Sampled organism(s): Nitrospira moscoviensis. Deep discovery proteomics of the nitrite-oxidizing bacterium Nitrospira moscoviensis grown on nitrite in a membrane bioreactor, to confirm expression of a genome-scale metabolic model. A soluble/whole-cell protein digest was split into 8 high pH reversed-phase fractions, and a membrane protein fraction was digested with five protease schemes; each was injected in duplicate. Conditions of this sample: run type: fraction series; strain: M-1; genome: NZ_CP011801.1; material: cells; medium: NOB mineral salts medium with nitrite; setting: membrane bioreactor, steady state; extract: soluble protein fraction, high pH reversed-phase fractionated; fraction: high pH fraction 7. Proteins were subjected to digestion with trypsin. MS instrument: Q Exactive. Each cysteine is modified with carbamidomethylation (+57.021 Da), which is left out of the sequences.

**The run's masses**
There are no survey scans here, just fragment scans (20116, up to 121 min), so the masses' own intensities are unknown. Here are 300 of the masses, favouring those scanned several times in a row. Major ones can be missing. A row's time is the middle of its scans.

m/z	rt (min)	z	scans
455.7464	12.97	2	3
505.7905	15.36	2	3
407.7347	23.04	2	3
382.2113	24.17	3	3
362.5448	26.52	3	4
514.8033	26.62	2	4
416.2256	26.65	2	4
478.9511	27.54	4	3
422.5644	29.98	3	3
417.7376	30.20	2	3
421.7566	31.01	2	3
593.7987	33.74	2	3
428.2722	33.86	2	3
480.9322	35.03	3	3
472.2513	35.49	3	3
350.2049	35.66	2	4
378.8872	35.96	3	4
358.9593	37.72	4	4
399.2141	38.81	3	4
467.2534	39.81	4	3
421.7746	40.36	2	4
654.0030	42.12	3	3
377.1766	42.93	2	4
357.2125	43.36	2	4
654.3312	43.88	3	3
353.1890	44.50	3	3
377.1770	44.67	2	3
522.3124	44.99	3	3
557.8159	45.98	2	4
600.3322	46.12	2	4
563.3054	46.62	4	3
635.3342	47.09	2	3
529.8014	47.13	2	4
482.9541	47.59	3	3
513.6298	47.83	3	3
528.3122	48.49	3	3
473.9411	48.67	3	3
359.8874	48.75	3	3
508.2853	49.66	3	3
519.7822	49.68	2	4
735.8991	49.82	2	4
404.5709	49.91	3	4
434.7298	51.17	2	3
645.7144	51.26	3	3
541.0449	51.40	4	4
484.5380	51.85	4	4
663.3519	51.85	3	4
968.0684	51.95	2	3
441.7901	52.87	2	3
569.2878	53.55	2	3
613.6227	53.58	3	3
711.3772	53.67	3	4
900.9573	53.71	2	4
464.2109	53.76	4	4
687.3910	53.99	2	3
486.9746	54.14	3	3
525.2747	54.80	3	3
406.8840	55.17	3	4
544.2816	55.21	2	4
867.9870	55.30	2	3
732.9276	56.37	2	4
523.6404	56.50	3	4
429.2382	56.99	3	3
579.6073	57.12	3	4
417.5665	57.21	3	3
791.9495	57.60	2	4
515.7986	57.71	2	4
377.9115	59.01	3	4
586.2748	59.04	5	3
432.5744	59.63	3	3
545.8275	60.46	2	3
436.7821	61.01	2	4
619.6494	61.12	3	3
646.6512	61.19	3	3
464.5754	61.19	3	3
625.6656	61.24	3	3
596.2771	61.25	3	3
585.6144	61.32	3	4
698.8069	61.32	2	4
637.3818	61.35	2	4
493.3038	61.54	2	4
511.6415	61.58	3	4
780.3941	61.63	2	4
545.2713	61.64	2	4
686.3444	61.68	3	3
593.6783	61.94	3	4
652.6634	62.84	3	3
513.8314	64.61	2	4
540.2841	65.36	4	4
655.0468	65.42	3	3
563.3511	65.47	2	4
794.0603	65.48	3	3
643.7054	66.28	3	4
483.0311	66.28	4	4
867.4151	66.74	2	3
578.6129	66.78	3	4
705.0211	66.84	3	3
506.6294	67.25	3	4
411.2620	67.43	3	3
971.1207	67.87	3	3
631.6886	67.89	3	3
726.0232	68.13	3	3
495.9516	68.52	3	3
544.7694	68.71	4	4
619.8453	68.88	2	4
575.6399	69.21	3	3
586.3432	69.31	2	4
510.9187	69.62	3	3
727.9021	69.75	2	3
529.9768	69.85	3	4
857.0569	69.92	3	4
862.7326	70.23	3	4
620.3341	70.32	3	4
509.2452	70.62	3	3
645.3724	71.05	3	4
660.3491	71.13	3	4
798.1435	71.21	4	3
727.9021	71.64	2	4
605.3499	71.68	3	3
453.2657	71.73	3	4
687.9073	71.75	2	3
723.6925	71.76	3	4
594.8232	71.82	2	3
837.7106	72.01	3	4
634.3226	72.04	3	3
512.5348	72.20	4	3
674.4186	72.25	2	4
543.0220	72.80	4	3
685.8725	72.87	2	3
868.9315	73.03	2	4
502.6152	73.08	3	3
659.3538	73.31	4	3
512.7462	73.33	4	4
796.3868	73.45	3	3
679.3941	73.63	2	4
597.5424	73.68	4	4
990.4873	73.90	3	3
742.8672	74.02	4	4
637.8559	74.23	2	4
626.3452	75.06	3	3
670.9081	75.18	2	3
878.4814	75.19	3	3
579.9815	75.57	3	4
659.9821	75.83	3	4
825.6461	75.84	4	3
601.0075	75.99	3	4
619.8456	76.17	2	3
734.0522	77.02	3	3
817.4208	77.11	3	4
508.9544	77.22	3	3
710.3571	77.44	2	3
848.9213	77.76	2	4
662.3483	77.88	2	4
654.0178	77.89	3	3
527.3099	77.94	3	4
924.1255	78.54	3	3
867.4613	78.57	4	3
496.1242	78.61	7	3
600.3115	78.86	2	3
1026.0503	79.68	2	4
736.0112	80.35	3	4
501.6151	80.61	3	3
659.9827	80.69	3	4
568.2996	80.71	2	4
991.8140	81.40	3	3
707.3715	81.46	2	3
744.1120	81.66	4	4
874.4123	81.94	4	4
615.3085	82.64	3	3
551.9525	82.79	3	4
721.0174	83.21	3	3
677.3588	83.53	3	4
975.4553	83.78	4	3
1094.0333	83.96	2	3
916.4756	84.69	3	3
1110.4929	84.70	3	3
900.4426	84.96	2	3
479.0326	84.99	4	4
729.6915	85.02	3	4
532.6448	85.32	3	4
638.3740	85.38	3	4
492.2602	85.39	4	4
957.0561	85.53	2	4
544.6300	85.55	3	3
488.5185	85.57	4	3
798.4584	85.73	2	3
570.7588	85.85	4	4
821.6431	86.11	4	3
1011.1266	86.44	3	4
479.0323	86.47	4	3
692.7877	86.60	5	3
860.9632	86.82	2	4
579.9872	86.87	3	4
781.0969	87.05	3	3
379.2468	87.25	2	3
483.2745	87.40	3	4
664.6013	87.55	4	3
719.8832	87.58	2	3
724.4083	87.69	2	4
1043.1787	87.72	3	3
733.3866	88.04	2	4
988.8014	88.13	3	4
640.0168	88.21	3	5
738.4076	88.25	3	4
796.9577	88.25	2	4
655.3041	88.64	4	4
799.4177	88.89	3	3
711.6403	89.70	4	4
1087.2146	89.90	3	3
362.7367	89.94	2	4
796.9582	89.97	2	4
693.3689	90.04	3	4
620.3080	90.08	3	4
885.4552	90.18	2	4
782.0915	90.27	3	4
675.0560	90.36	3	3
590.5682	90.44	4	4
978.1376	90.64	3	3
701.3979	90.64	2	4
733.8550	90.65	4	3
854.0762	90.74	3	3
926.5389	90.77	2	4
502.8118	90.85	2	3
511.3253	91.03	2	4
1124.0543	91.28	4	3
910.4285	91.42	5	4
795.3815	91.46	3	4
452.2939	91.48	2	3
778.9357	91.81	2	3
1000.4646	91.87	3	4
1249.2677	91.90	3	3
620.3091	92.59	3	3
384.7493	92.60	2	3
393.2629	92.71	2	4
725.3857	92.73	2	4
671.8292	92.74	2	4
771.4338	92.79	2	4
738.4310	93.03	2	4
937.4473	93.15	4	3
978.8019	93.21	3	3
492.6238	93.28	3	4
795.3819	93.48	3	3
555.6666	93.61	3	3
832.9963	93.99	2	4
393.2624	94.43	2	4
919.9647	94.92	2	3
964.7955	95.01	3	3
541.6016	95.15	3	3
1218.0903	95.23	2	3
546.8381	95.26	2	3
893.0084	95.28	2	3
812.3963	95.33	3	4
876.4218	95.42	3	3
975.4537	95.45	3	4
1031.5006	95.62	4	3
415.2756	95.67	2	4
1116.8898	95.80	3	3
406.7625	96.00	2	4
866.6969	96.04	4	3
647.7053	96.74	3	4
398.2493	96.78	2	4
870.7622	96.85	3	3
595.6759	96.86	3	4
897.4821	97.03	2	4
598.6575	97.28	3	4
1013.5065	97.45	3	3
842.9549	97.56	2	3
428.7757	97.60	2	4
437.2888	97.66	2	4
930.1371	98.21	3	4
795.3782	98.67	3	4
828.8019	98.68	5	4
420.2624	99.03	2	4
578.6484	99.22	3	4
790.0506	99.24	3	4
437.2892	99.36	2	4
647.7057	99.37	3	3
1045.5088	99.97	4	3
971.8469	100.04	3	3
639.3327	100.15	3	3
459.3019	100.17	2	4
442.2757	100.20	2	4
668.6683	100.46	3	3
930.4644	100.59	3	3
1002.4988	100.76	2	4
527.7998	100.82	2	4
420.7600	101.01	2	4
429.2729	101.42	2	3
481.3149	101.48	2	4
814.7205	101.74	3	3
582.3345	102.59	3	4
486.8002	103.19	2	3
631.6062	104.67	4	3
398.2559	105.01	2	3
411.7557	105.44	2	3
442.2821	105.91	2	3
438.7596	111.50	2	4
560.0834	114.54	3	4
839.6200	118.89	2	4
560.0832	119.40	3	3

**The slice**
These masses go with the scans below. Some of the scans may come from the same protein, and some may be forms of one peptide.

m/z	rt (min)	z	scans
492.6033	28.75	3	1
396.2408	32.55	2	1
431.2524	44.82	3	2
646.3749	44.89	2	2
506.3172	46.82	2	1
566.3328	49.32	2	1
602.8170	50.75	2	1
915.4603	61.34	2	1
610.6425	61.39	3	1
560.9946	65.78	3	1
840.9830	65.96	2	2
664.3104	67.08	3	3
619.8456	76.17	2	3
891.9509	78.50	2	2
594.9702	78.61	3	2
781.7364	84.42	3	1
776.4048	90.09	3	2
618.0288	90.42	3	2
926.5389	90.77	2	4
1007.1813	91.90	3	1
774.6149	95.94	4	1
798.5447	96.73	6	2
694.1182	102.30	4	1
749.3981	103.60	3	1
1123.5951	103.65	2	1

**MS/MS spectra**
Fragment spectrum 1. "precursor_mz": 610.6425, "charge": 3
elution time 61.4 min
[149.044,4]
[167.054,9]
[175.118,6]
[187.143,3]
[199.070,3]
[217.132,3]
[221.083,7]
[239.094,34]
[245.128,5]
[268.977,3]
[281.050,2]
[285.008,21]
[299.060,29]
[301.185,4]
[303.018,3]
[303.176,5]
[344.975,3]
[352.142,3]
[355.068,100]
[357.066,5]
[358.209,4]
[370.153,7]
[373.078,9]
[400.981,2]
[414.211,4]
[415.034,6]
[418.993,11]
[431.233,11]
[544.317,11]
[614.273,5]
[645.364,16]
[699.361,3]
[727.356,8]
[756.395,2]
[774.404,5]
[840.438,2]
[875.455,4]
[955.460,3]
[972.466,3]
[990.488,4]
Potential peptides:
1. MTHPFLIDTETLQQR [0.99]
Ion assignments:
  175.118 y1
  303.176 y2
  352.142 b3-H2O
  358.209 internal-PFL
  370.153 b3
  414.211 y3-NH3
  431.233 y3
  544.317 y4
  614.273 b5
  645.364 y5
  699.361 a6
  727.356 b6
  756.395 y6-H2O
  774.404 y6
  840.438 b7
  875.455 y7
  955.460 b8
  972.466 y8-H2O
  990.488 y8

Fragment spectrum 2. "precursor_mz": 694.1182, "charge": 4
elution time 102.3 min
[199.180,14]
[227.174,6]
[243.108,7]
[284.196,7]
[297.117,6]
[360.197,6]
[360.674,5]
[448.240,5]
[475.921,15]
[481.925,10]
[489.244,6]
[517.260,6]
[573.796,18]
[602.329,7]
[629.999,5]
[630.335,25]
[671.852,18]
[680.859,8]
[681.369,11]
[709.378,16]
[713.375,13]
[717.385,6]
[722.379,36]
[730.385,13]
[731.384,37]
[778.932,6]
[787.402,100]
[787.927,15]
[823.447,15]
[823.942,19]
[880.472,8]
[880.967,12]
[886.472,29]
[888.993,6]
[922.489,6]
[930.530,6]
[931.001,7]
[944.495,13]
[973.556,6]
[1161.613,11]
Potential peptides:
1. RYREDELALLTTIANQVGGAIENAR [0.99]
Ion assignments:
  199.180 internal-LL-CO
  227.174 internal-LL
  243.108 internal-NQ
  360.197 y3
  360.674 b5^2
  489.244 y4
  517.260 b8^2
  573.796 b9^2
  602.329 y5
  629.999 b16^3
  630.335 b10^2
  671.852 b11-H2O^2
  680.859 b11^2
  722.379 b12-H2O^2
  730.385 y7
  731.384 b12^2
  778.932 b13-H2O^2
  787.402 y8
  787.927 b13^2
  823.447 b14^2
  823.942 b14^2 iso1
  880.472 b15^2
  880.967 b15^2 iso1
  886.472 y9
  944.495 b16^2

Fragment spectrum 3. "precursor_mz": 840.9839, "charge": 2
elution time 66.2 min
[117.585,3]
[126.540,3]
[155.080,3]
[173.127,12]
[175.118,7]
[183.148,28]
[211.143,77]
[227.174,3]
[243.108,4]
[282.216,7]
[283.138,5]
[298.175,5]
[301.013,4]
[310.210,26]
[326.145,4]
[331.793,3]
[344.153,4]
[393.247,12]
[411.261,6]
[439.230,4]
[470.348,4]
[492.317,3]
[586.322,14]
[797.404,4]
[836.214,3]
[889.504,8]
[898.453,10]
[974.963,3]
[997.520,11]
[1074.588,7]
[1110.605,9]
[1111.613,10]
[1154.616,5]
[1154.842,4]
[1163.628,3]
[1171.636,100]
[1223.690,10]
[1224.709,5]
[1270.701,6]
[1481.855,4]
Potential peptides:
1. TVPLVPGQSTTALLQR [0.90]
Ion assignments:
  155.080 internal-PG
  173.127 a2
  175.118 y1
  183.148 internal-PL-CO
  211.143 internal-PL
  227.174 internal-LL
  283.138 internal-PGQ
  298.175 b3
  310.210 internal-VPL
  393.247 b4-H2O
  411.261 b4
  492.317 b5-H2O
  586.322 y11^2
  889.504 y8
  1074.588 y10
  1154.616 y11-NH3
  1171.636 y11
  1270.701 y12

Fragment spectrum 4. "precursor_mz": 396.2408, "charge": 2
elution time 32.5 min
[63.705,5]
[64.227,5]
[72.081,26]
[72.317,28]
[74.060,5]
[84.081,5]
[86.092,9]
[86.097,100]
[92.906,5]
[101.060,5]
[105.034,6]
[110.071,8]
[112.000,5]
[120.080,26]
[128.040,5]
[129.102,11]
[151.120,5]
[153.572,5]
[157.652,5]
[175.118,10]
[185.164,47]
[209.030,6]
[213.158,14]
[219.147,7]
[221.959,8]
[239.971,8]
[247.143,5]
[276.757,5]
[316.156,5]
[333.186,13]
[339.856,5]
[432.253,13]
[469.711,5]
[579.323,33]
Potential peptides:
1. IVFVGTR [0.90]
Ion assignments:
  72.081 V immonium
  74.060 T immonium
  86.097 L/I immonium
  120.080 F immonium
  175.118 y1
  185.164 a2
  213.158 b2
  219.147 internal-VF-CO
  247.143 internal-VF
  316.156 y3-NH3
  333.186 y3
  432.253 y4
  579.323 y5

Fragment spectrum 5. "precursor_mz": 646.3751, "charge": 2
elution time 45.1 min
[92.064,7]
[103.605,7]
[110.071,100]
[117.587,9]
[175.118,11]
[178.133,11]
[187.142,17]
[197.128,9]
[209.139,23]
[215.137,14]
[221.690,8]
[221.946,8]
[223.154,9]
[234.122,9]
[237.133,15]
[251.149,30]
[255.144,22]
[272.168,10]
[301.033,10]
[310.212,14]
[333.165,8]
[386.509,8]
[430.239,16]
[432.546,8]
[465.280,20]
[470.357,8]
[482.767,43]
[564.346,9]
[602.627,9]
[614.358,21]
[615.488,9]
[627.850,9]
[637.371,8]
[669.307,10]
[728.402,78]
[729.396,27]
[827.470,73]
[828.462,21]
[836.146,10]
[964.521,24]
Potential peptides:
1. LTLHVNALSAPR [0.99]
Ion assignments:
  110.071 H immonium
  175.118 y1
  187.142 a2
  197.128 b2-H2O
  209.139 internal-HV-CO
  215.137 b2
  223.154 internal-LH-CO
  237.133 internal-HV
  251.149 internal-LH
  255.144 y2-NH3
  272.168 y2
  310.212 b3-H2O
  430.239 y4
  465.280 b4
  482.767 y9^2
  564.346 b5
  614.358 y6
  637.371 precursor-H2O^2
  728.402 y7
  827.470 y8
  964.521 y9

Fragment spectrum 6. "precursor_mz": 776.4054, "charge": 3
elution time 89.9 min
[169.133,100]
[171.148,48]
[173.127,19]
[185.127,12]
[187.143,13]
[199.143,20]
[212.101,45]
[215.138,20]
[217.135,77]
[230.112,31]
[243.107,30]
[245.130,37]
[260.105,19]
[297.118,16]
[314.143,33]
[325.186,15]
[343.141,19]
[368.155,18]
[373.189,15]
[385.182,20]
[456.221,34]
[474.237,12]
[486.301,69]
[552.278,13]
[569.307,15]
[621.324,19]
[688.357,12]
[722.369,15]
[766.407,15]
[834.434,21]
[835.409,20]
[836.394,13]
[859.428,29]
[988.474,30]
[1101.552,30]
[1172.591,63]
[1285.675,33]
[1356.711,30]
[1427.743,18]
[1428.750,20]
Potential peptides:
1. LMQTIANQAAIAIEHTTLMEK [0.99]
Ion assignments:
  185.127 internal-IA
  187.143 internal-TI-CO
  212.101 internal-QT-H2O
  215.138 internal-TI
  217.135 a2
  230.112 internal-QT
  243.107 internal-NQ
  245.130 b2
  260.105 internal-MQ
  314.143 internal-ANQ
  368.155 internal-EHT
  373.189 b3
  385.182 internal-ANQA
  456.221 b4-H2O
  474.237 b4
  569.307 b5-H2O
  621.324 y5
  722.369 y6
  859.428 y7
  988.474 y8
  1101.552 y9
  1172.591 y10
  1285.675 y11
  1356.711 y12
  1427.743 y13
  1428.750 y13 iso1

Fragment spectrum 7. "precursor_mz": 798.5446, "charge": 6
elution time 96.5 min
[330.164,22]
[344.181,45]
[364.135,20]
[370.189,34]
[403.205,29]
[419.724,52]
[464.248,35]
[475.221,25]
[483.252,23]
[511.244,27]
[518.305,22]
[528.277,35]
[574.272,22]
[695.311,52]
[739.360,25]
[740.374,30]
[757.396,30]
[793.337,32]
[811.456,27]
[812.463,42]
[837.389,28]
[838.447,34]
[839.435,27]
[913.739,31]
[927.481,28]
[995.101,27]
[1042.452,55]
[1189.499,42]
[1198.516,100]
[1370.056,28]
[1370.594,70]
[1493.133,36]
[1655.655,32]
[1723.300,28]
Potential peptides: none found

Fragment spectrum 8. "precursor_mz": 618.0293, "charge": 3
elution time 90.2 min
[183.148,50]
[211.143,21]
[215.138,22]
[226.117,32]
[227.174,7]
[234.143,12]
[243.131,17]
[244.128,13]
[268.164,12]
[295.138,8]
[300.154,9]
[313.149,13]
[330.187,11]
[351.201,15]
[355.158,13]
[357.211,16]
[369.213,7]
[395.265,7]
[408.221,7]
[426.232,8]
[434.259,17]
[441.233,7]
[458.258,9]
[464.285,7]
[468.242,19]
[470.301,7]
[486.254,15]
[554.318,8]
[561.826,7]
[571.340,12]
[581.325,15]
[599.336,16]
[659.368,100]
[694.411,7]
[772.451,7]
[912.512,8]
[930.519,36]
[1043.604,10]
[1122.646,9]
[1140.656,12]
Potential peptides:
1. LEGSVLIPLGTLPQSLSK [0.99]
Ion assignments:
  183.148 internal-IP-CO
  211.143 internal-IP
  215.138 a2
  226.117 internal-PQ
  227.174 internal-LI
  234.143 y2
  243.131 b2
  244.128 internal-GSV
  268.164 internal-PLG
  295.138 internal-PQS-H2O
  300.154 b3
  313.149 internal-PQS
  330.187 y6^2
  357.211 internal-GSVL
  369.213 internal-PLGT
  426.232 internal-LPQS
  434.259 y4
  458.258 a5
  468.242 b5-H2O
  486.254 b5
  561.826 y11-H2O^2
  571.340 a6
  581.325 b6-H2O
  599.336 b6
  659.368 y6
  694.411 b7-H2O
  772.451 y7
  912.512 y9-H2O
  930.519 y9
  1043.604 y10
  1122.646 y11-H2O
  1140.656 y11

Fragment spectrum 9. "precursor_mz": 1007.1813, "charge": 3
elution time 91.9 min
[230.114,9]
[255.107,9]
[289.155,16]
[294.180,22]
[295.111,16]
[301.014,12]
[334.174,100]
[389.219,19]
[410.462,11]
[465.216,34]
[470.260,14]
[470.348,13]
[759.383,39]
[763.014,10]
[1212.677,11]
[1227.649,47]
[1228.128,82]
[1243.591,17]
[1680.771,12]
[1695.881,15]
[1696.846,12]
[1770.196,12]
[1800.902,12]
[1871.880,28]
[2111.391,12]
Potential peptides:
1. AVYMVPTLSALATTAAGRPGCGIPESALDK selected as M+2 [0.60]
Ion assignments:
  295.111 internal-YM
  334.174 b3
  465.216 b4
  470.260 internal-PTLSA
  759.383 y7
  1227.649 y25^2
  1243.591 y12
  1800.902 y18

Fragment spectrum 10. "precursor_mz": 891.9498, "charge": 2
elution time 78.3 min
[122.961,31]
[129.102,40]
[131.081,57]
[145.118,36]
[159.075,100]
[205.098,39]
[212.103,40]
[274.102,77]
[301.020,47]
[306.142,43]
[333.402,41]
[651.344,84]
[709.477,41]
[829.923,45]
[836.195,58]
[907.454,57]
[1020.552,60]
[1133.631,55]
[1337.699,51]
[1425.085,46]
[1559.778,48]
Potential peptides:
1. SADATGFLLQQGFSNVK [0.90]
Ion assignments:
  129.102 y1-H2O
  131.081 a2
  159.075 b2
  205.098 internal-GF
  274.102 b3
  306.142 internal-TGF
  651.344 y6
  907.454 y8
  1020.552 y9
  1133.631 y10
  1337.699 y12

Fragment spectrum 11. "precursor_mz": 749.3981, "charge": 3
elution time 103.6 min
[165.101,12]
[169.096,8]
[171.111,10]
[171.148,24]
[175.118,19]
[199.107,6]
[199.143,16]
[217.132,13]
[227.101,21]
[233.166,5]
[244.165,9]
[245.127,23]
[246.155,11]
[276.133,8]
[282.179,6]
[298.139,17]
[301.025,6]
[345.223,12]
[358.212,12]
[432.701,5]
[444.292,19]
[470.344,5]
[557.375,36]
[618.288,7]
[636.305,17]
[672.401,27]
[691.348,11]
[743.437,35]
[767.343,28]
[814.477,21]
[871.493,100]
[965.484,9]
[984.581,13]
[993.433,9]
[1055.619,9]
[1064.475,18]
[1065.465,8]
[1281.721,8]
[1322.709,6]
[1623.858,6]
Potential peptides:
1. VVPFLYDMPEAIGAADLVVAR [0.99]
Ion assignments:
  171.111 internal-IG
  171.148 a2
  175.118 y1
  199.107 internal-PE-CO
  199.143 b2
  217.132 internal-PF-CO
  227.101 internal-PE
  245.127 internal-PF
  246.155 y2
  298.139 internal-PEA
  345.223 y3
  358.212 internal-PFL
  444.292 y4
  557.375 y5
  636.305 internal-PFLYD
  672.401 y6
  743.437 y7
  767.343 internal-PFLYDM
  814.477 y8
  871.493 y9
  965.484 b8
  984.581 y10
  1055.619 y11
  1281.721 y13

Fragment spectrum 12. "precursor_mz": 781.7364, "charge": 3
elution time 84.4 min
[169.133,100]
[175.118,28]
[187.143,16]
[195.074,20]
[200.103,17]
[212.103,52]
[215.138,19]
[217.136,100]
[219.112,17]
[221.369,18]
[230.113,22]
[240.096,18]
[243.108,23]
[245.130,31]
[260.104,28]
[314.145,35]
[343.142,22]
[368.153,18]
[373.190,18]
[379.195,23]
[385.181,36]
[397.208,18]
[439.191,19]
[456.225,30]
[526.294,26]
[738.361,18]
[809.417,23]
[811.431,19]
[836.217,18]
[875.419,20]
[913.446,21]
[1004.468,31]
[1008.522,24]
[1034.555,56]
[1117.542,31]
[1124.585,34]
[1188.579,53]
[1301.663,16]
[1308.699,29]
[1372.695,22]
Compared with scan 6, this peptide measures about 15.99 Da heavier. The peaks in common include that scan's b2 and b3. Shifted by that mass: that scan's y6 to 738.361, y7 to 875.419, y8 to 1004.468, y9 to 1117.542, y10 to 1188.579.
Potential peptides:
1. LMQTIANQAAIAIEHTTLM[+15.9949]EK [0.99]
Ion assignments:
  217.136 a2
  245.130 b2
  314.145 internal-ANQ
  368.153 internal-EHT
  373.190 b3
  385.181 internal-ANQA
  456.225 b4-H2O
  738.361 y6
  875.419 y7
  1004.468 y8
  1117.542 y9
  1124.585 y10-CH4SO
  1188.579 y10
  1301.663 y11
  1308.699 y12-CH4SO
  1372.695 y12

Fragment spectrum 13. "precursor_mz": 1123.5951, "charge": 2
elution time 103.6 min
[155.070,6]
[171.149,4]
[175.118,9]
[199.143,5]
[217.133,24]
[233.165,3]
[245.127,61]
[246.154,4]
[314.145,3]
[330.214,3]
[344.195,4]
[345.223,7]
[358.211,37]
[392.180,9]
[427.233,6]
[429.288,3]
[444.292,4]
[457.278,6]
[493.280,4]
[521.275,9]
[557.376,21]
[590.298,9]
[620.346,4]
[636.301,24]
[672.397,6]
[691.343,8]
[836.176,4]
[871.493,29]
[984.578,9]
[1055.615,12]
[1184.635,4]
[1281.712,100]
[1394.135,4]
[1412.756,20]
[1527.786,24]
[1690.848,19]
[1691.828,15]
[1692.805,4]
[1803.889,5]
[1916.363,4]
The same neutral mass as scan 11, in a different charge state and at about the same time. Shared peaks include scan 11's y3, y4, y5, y6, y9, y10, y11 and y13.
Potential peptides:
1. VVPFLYDMPEAIGAADLVVAR [0.99]
Ion assignments:
  171.149 a2
  175.118 y1
  199.143 b2
  217.133 internal-PF-CO
  245.127 internal-PF
  246.154 y2
  344.195 internal-VPF
  345.223 y3
  358.211 internal-PFL
  392.180 internal-LYD
  444.292 y4
  457.278 internal-VPFL
  521.275 internal-PFLY
  557.376 y5
  636.301 internal-PFLYD
  672.397 y6
  871.493 y9
  984.578 y10
  1055.615 y11
  1281.712 y13
  1412.756 y14
  1527.786 y15
  1690.848 y16

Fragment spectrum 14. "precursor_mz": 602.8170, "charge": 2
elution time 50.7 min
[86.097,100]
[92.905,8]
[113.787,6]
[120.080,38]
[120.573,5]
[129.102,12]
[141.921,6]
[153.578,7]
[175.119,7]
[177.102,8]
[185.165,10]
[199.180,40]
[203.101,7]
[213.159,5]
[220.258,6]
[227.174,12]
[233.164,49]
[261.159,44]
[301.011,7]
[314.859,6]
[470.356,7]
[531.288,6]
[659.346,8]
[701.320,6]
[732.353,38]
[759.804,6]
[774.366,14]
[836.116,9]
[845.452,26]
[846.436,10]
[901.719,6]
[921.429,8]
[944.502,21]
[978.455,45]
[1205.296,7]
Potential peptides:
1. ILGFDQTARPS [0.99]
Ion assignments:
  86.097 L/I immonium
  120.080 F immonium
  199.180 a2
  203.101 y2
  227.174 b2
  531.288 y5
  659.346 y6
  774.366 y7
  846.436 b8
  921.429 y8
  978.455 y9

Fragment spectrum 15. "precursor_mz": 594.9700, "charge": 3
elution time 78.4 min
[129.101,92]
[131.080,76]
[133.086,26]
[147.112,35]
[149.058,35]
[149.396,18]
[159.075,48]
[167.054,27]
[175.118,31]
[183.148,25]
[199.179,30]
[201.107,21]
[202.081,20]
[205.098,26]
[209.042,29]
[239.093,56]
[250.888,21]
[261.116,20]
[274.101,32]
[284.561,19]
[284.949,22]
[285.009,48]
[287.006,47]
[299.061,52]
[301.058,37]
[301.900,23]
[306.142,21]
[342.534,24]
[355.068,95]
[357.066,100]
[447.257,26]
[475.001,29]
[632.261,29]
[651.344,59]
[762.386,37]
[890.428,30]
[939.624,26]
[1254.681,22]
The same neutral mass as scan 10, at another charge and at about the same time. Recurring here: scan 10's b2, b3 and y6.
Potential peptides:
1. SADATGFLLQQGFSNVK [0.90]
Ion assignments:
  129.101 y1-H2O
  131.080 a2
  147.112 y1
  159.075 b2
  274.101 b3
  306.142 internal-TGF
  447.257 y4
  632.261 b7-H2O
  651.344 y6
  890.428 y8-NH3

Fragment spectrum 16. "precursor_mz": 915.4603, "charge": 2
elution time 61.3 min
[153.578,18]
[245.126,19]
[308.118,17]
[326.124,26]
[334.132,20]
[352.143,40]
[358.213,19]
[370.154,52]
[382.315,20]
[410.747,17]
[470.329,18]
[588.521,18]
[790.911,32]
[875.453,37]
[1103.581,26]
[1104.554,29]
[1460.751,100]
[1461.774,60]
Potential peptides:
1. MTHPFLIDTETLQQR [0.60]
Ion assignments:
  245.126 internal-PF
  352.143 b3-H2O
  358.213 internal-PFL
  370.154 b3
  790.911 y13-NH3^2
  875.453 y7
  1103.581 y9
  1460.751 y12

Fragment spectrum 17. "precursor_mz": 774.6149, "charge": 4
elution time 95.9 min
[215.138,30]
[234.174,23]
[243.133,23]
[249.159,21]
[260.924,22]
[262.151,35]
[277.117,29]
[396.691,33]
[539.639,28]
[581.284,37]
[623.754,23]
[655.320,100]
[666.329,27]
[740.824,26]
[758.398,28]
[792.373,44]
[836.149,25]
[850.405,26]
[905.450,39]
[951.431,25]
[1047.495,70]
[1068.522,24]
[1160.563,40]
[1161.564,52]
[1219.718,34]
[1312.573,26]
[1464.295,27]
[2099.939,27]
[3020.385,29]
Potential peptides:
1. [-17.0265]-QSFESSLAHLHTEYLDSYVLHGPYYR [0.60]
Ion assignments:
  396.691 y6^2
  655.320 y5
  792.373 y6
  905.450 y7

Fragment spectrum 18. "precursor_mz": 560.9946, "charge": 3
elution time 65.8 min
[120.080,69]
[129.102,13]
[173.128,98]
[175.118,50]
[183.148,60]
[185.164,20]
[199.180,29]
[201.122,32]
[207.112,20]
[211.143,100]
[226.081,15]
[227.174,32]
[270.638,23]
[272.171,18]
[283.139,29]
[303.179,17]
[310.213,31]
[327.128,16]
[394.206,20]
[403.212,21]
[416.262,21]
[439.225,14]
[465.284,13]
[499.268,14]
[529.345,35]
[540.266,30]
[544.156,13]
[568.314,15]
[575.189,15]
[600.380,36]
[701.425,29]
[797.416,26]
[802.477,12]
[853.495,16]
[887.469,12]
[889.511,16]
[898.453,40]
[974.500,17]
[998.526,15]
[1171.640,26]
Same neutral mass as scan 3, in a different charge state and at about the same time. Shared peaks include that scan's y1, y8 and y11.
Potential peptides:
1. TVPLVPGQSTTALLQR [0.90]
Ion assignments:
  173.128 a2
  175.118 y1
  201.122 b2
  283.139 internal-PGQ
  303.179 y2
  310.213 internal-VPL
  416.262 y3
  529.345 y4
  600.380 y5
  701.425 y6
  802.477 y7
  889.511 y8
  1171.640 y11

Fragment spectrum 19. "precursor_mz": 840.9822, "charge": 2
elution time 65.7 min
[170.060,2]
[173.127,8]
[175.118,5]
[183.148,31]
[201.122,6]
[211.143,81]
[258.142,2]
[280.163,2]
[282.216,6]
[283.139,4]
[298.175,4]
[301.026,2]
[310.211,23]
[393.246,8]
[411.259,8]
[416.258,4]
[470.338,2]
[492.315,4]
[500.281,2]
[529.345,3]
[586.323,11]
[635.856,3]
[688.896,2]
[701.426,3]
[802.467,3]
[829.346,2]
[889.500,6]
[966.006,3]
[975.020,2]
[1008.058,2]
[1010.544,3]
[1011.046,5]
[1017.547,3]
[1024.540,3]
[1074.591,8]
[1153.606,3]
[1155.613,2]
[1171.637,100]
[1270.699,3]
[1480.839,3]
The same precursor as scan 3 and at about the same time. The peaks in common include that scan's b3, b4, y1, y8, y10, y11, y11^2 and y12.
Potential peptides:
1. TVPLVPGQSTTALLQR [0.99]
Ion assignments:
  173.127 a2
  175.118 y1
  183.148 internal-PL-CO
  201.122 b2
  211.143 internal-PL
  280.163 b3-H2O
  283.139 internal-PGQ
  298.175 b3
  310.211 internal-VPL
  393.246 b4-H2O
  411.259 b4
  416.258 y3
  492.315 b5-H2O
  500.281 y9-H2O^2
  529.345 y4
  586.323 y11^2
  635.856 y12^2
  701.426 y6
  802.467 y7
  889.500 y8
  1074.591 y10
  1171.637 y11
  1270.699 y12
  1480.839 y14

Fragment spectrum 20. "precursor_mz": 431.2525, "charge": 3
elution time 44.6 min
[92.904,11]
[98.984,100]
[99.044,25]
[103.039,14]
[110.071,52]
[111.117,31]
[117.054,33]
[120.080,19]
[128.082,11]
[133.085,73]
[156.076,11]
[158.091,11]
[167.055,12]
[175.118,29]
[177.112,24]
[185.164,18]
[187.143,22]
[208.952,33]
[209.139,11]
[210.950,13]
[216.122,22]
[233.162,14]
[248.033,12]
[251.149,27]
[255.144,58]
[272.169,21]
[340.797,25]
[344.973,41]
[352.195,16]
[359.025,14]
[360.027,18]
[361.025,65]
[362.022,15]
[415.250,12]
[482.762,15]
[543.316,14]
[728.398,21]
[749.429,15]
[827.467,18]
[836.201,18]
Same neutral mass as scan 5, in a different charge state and at about the same time. Shared peaks include that scan's y1, y2, y7, y8 and y9^2.
Potential peptides:
1. LTLHVNALSAPR [0.99]
Ion assignments:
  110.071 H immonium
  158.091 y1-NH3
  175.118 y1
  187.143 a2
  255.144 y2-NH3
  272.169 y2
  352.195 internal-TLH
  482.762 y9^2
  543.316 y5
  728.398 y7
  749.429 b7
  827.467 y8

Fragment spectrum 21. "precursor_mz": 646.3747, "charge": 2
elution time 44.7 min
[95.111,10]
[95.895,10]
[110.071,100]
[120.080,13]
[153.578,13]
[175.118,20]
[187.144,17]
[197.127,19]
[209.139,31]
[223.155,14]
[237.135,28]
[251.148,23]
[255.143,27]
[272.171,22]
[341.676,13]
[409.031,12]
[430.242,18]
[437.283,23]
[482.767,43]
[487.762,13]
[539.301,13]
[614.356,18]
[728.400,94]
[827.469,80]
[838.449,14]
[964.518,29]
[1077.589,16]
Same precursor as scan 5 and at about the same time. Recurring here: scan 5's y1, y2, y4, y6, y7, y8, y9 and y9^2.
Potential peptides:
1. LTLHVNALSAPR [0.99]
Ion assignments:
  110.071 H immonium
  175.118 y1
  187.144 a2
  197.127 b2-H2O
  209.139 internal-HV-CO
  223.155 internal-LH-CO
  237.135 internal-HV
  251.148 internal-LH
  255.143 y2-NH3
  272.171 y2
  430.242 y4
  482.767 y9^2
  539.301 y10^2
  614.356 y6
  728.400 y7
  827.469 y8
  964.518 y9

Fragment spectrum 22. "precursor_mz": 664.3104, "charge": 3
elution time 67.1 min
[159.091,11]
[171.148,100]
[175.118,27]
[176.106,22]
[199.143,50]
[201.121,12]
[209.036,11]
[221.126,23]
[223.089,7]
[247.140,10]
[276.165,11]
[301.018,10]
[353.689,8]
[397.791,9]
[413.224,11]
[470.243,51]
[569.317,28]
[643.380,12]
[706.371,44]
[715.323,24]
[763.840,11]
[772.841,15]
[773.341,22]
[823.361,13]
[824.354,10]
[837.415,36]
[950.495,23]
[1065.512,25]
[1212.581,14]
Potential peptides:
1. VVFTN[+0.9840]GCFDLMHVGHTR [0.90]
Ion assignments:
  171.148 a2
  175.118 y1
  199.143 b2
  276.165 y2
  353.689 y6^2
  413.224 y3
  470.243 y4
  569.317 y5
  706.371 y6
  715.323 y12^2
  772.841 y13^2
  773.341 y13^2 iso1
  823.361 y14^2
  837.415 y7
  950.495 y8
  1065.512 y9
  1212.581 y10

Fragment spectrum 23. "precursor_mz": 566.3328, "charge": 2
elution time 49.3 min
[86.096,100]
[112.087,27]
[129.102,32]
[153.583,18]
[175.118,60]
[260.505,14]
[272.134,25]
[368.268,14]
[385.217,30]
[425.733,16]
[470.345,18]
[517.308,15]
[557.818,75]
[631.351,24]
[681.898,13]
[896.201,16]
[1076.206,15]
Potential peptides:
1. RLDVFLVNR [0.90]
Ion assignments:
  86.096 L/I immonium
  112.087 R-NH3 immonium
  175.118 y1
  272.134 y2-NH3
  385.217 b3
  557.818 precursor-NH3^2
  631.351 b5

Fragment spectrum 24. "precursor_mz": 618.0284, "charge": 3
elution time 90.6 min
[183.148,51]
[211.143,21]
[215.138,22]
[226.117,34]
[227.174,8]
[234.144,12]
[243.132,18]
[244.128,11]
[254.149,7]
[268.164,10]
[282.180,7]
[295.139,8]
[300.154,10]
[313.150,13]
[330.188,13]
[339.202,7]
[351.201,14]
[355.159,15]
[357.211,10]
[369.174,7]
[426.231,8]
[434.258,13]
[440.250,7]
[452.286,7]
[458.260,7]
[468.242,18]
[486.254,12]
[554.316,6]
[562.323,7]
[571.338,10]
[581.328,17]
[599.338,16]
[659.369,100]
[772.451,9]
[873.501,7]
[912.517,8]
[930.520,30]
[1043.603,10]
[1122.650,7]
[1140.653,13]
Same precursor as scan 8 and at about the same time. The peaks in common include that scan's y2, y4, y6, y6^2, y7, y9, y10 and y11.
Potential peptides:
1. LEGSVLIPLGTLPQSLSK [0.99]
Ion assignments:
  183.148 internal-IP-CO
  211.143 internal-IP
  215.138 a2
  226.117 internal-PQ
  227.174 internal-LI
  234.144 y2
  243.132 b2
  244.128 internal-GSV
  268.164 internal-PLG
  295.139 internal-PQS-H2O
  300.154 b3
  313.150 internal-PQS
  330.188 y6^2
  339.202 internal-LPQ
  357.211 internal-GSVL
  369.174 b4-H2O
  426.231 internal-LPQS
  434.258 y4
  440.250 internal-TLPQ
  458.260 a5
  468.242 b5-H2O
  486.254 b5
  571.338 a6
  581.328 b6-H2O
  599.338 b6
  659.369 y6
  772.451 y7
  873.501 y8
  912.517 y9-H2O
  930.520 y9
  1043.603 y10
  1122.650 y11-H2O
  1140.653 y11

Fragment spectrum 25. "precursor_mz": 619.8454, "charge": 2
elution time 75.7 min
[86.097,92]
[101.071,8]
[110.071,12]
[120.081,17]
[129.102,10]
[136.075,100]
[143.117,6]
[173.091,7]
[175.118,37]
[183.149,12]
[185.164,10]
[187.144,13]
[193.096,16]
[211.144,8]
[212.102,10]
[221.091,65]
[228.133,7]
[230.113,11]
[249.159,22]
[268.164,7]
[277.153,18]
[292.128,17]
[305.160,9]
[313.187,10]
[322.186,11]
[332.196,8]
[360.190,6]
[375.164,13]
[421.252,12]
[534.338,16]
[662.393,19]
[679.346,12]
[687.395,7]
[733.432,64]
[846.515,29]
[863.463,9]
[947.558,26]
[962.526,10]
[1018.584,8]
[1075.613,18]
Potential peptides:
1. YGATLAQIVFR [0.99]
Ion assignments:
  86.097 L/I immonium
  101.071 Q immonium
  120.081 F immonium
  136.075 Y immonium
  173.091 internal-AT
  175.118 y1
  193.096 a2
  212.102 internal-GAT-H2O
  221.091 b2
  230.113 internal-GAT
  292.128 b3
  305.160 y2-NH3
  313.187 internal-LAQ
  322.186 y2
  375.164 b4-H2O
  421.252 y3
  534.338 y4
  662.393 y5
  733.432 y6
  846.515 y7
  947.558 y8
  1075.613 y10

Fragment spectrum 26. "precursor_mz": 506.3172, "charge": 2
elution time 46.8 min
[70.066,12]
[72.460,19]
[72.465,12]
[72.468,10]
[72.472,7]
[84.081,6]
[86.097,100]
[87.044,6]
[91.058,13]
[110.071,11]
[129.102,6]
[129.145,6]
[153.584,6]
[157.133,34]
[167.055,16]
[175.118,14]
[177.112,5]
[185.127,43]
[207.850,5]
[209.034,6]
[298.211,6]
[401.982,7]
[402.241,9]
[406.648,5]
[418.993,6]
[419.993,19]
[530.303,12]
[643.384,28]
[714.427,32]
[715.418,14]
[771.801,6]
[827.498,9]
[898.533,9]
Potential peptides:
1. LALALQQVR [0.99]
Ion assignments:
  86.097 L/I immonium
  157.133 a2
  175.118 y1
  185.127 b2
  298.211 b3
  402.241 y3
  530.303 y4
  643.384 y5
  714.427 y6
  827.498 y7
  898.533 y8

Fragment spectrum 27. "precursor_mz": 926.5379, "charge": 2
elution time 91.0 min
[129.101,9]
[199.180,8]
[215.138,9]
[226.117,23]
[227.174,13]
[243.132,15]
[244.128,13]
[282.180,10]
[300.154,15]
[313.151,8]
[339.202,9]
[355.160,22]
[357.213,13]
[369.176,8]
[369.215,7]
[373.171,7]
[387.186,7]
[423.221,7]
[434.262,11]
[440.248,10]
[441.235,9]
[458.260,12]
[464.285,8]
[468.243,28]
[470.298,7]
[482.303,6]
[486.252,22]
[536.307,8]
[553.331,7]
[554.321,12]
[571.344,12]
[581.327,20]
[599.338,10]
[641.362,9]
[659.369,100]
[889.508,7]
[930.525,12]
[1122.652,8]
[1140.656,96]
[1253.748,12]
The same neutral mass as scan 24, in a different charge state and at about the same time. Recurring here: scan 24's b2, b3, b5, b6, y4, y6, y9 and y11.
Potential peptides:
1. LEGSVLIPLGTLPQSLSK [0.99]
Ion assignments:
  129.101 y1-H2O
  199.180 internal-LI-CO
  215.138 a2
  226.117 internal-PQ
  227.174 internal-LI
  243.132 b2
  244.128 internal-GSV
  300.154 b3
  313.151 internal-PQS
  339.202 internal-LPQ
  357.213 internal-GSVL
  369.176 b4-H2O
  369.215 internal-PLGT
  373.171 internal-EGSV
  387.186 b4
  434.262 y4
  440.248 internal-TLPQ
  458.260 a5
  468.243 b5-H2O
  486.252 b5
  571.344 a6
  581.327 b6-H2O
  599.338 b6
  641.362 y6-H2O
  659.369 y6
  930.525 y9
  1122.652 y11-H2O
  1140.656 y11
  1253.748 y12

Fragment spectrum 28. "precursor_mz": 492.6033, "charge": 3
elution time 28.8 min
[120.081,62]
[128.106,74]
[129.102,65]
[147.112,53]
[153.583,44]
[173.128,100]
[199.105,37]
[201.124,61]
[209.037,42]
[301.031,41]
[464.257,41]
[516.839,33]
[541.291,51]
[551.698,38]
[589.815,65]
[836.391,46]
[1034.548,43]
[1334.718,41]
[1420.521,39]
Potential peptides:
1. VTPPPGHFTAQPVK [0.90]
Ion assignments:
  120.081 F immonium
  129.102 y1-H2O
  147.112 y1
  173.128 a2
  199.105 internal-TP
  201.124 b2
  464.257 y8^2
  541.291 y10^2
  589.815 y11^2

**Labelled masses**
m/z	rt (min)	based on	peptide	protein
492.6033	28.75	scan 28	VTPPPGHFTAQPVK	Sulfurtransferase (A0A0K2GGM9)
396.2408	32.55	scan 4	IVFVGTR	murG
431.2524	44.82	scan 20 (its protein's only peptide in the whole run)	LTLHVNALSAPR	rpsT (rests on one peptide)
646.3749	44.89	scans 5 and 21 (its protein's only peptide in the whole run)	LTLHVNALSAPR	rpsT (rests on one peptide)
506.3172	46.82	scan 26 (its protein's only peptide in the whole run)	LALALQQVR	HIT domain-containing protein (A0A0K2G8G5) (rests on one peptide)
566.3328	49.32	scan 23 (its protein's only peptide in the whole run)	RLDVFLVNR	ylyB (rests on one peptide)
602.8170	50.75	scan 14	ILGFDQTARPS	Sulfurtransferase (A0A0K2GGM9)
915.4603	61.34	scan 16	MTHPFLIDTETLQQR (uncertain)	Sulfurtransferase (A0A0K2GGM9), if the peptide is right
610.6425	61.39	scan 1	MTHPFLIDTETLQQR	Sulfurtransferase (A0A0K2GGM9)
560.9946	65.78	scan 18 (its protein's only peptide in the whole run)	TVPLVPGQSTTALLQR	rfaEb (rests on one peptide)
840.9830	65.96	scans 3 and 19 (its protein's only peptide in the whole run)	TVPLVPGQSTTALLQR	rfaEb (rests on one peptide)
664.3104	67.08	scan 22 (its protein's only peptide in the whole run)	VVFTN[+0.9840]GCFDLMHVGHTR	rfaEb (rests on one peptide)
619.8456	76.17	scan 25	YGATLAQIVFR	Putative 2,5-diketo-D-gluconic acid reductase (A0A0K2GC65)
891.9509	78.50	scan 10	SADATGFLLQQGFSNVK	Putative Thiosulfate sulfurtransferase GlpE (A0A0K2GI61)
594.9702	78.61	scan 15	SADATGFLLQQGFSNVK	Putative Thiosulfate sulfurtransferase GlpE (A0A0K2GI61)
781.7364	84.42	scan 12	LMQTIANQAAIAIEHTTLM[+15.9949]EK	ANTAR domain-containing protein (A0A0K2GAP7)
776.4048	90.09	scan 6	LMQTIANQAAIAIEHTTLMEK	ANTAR domain-containing protein (A0A0K2GAP7)
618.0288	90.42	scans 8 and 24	LEGSVLIPLGTLPQSLSK	Putative Thiosulfate sulfurtransferase GlpE (A0A0K2GI61)
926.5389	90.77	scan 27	LEGSVLIPLGTLPQSLSK	Putative Thiosulfate sulfurtransferase GlpE (A0A0K2GI61)
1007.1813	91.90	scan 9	AVYMVPTLSALATTAAGRPGCGIPESALDK selected as M+2 (uncertain)	Putative Imidazolonepropionase (A0A0K2G946), if the peptide is right
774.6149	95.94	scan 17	[-17.0265]-QSFESSLAHLHTEYLDSYVLHGPYYR (uncertain)	Putative 2,5-diketo-D-gluconic acid reductase (A0A0K2GC65), if the peptide is right
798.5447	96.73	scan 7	not assigned	-
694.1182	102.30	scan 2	RYREDELALLTTIANQVGGAIENAR	ANTAR domain-containing protein (A0A0K2GAP7)
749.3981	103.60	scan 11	VVPFLYDMPEAIGAADLVVAR	murG
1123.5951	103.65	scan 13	VVPFLYDMPEAIGAADLVVAR	murG

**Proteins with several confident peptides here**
- Scans 1, 14 and 28: 3 peptides of Sulfurtransferase (NITMOv2_3597, A0A0K2GGM9). These scans cover residues 1-15, 132-145 and 282-292 of its 292 residues. Scan 16 may belong here too.
- Scans 2, 6 and 12: 2 peptides of ANTAR domain-containing protein (NITMOv2_1249, A0A0K2GAP7). These scans cover residues 155-179 and 331-351 of its 420 residues.
- Scans 3, 18, 19 and 22: 2 peptides of D-glycero-beta-D-manno-heptose 1-phosphate adenylyltransferase (rfaEb, A0A0K2GK64). These scans cover residues 25-41 and 139-154 of its 160 residues.
- Scans 4, 11 and 13: 2 peptides of UDP-N-acetylglucosamine--N-acetylmuramyl-(pentapeptide) pyrophosphoryl-undecaprenol N-acetylglucosamine transferase (murG, A0A0K2G7X5). These scans cover residues 33-39 and 244-264 of its 375 residues.
- Scans 8, 10, 15, 24 and 27: 2 peptides of Putative Thiosulfate sulfurtransferase GlpE (NITMOv2_4164, A0A0K2GI61). These scans cover residues 36-53 and 70-86 of its 106 residues.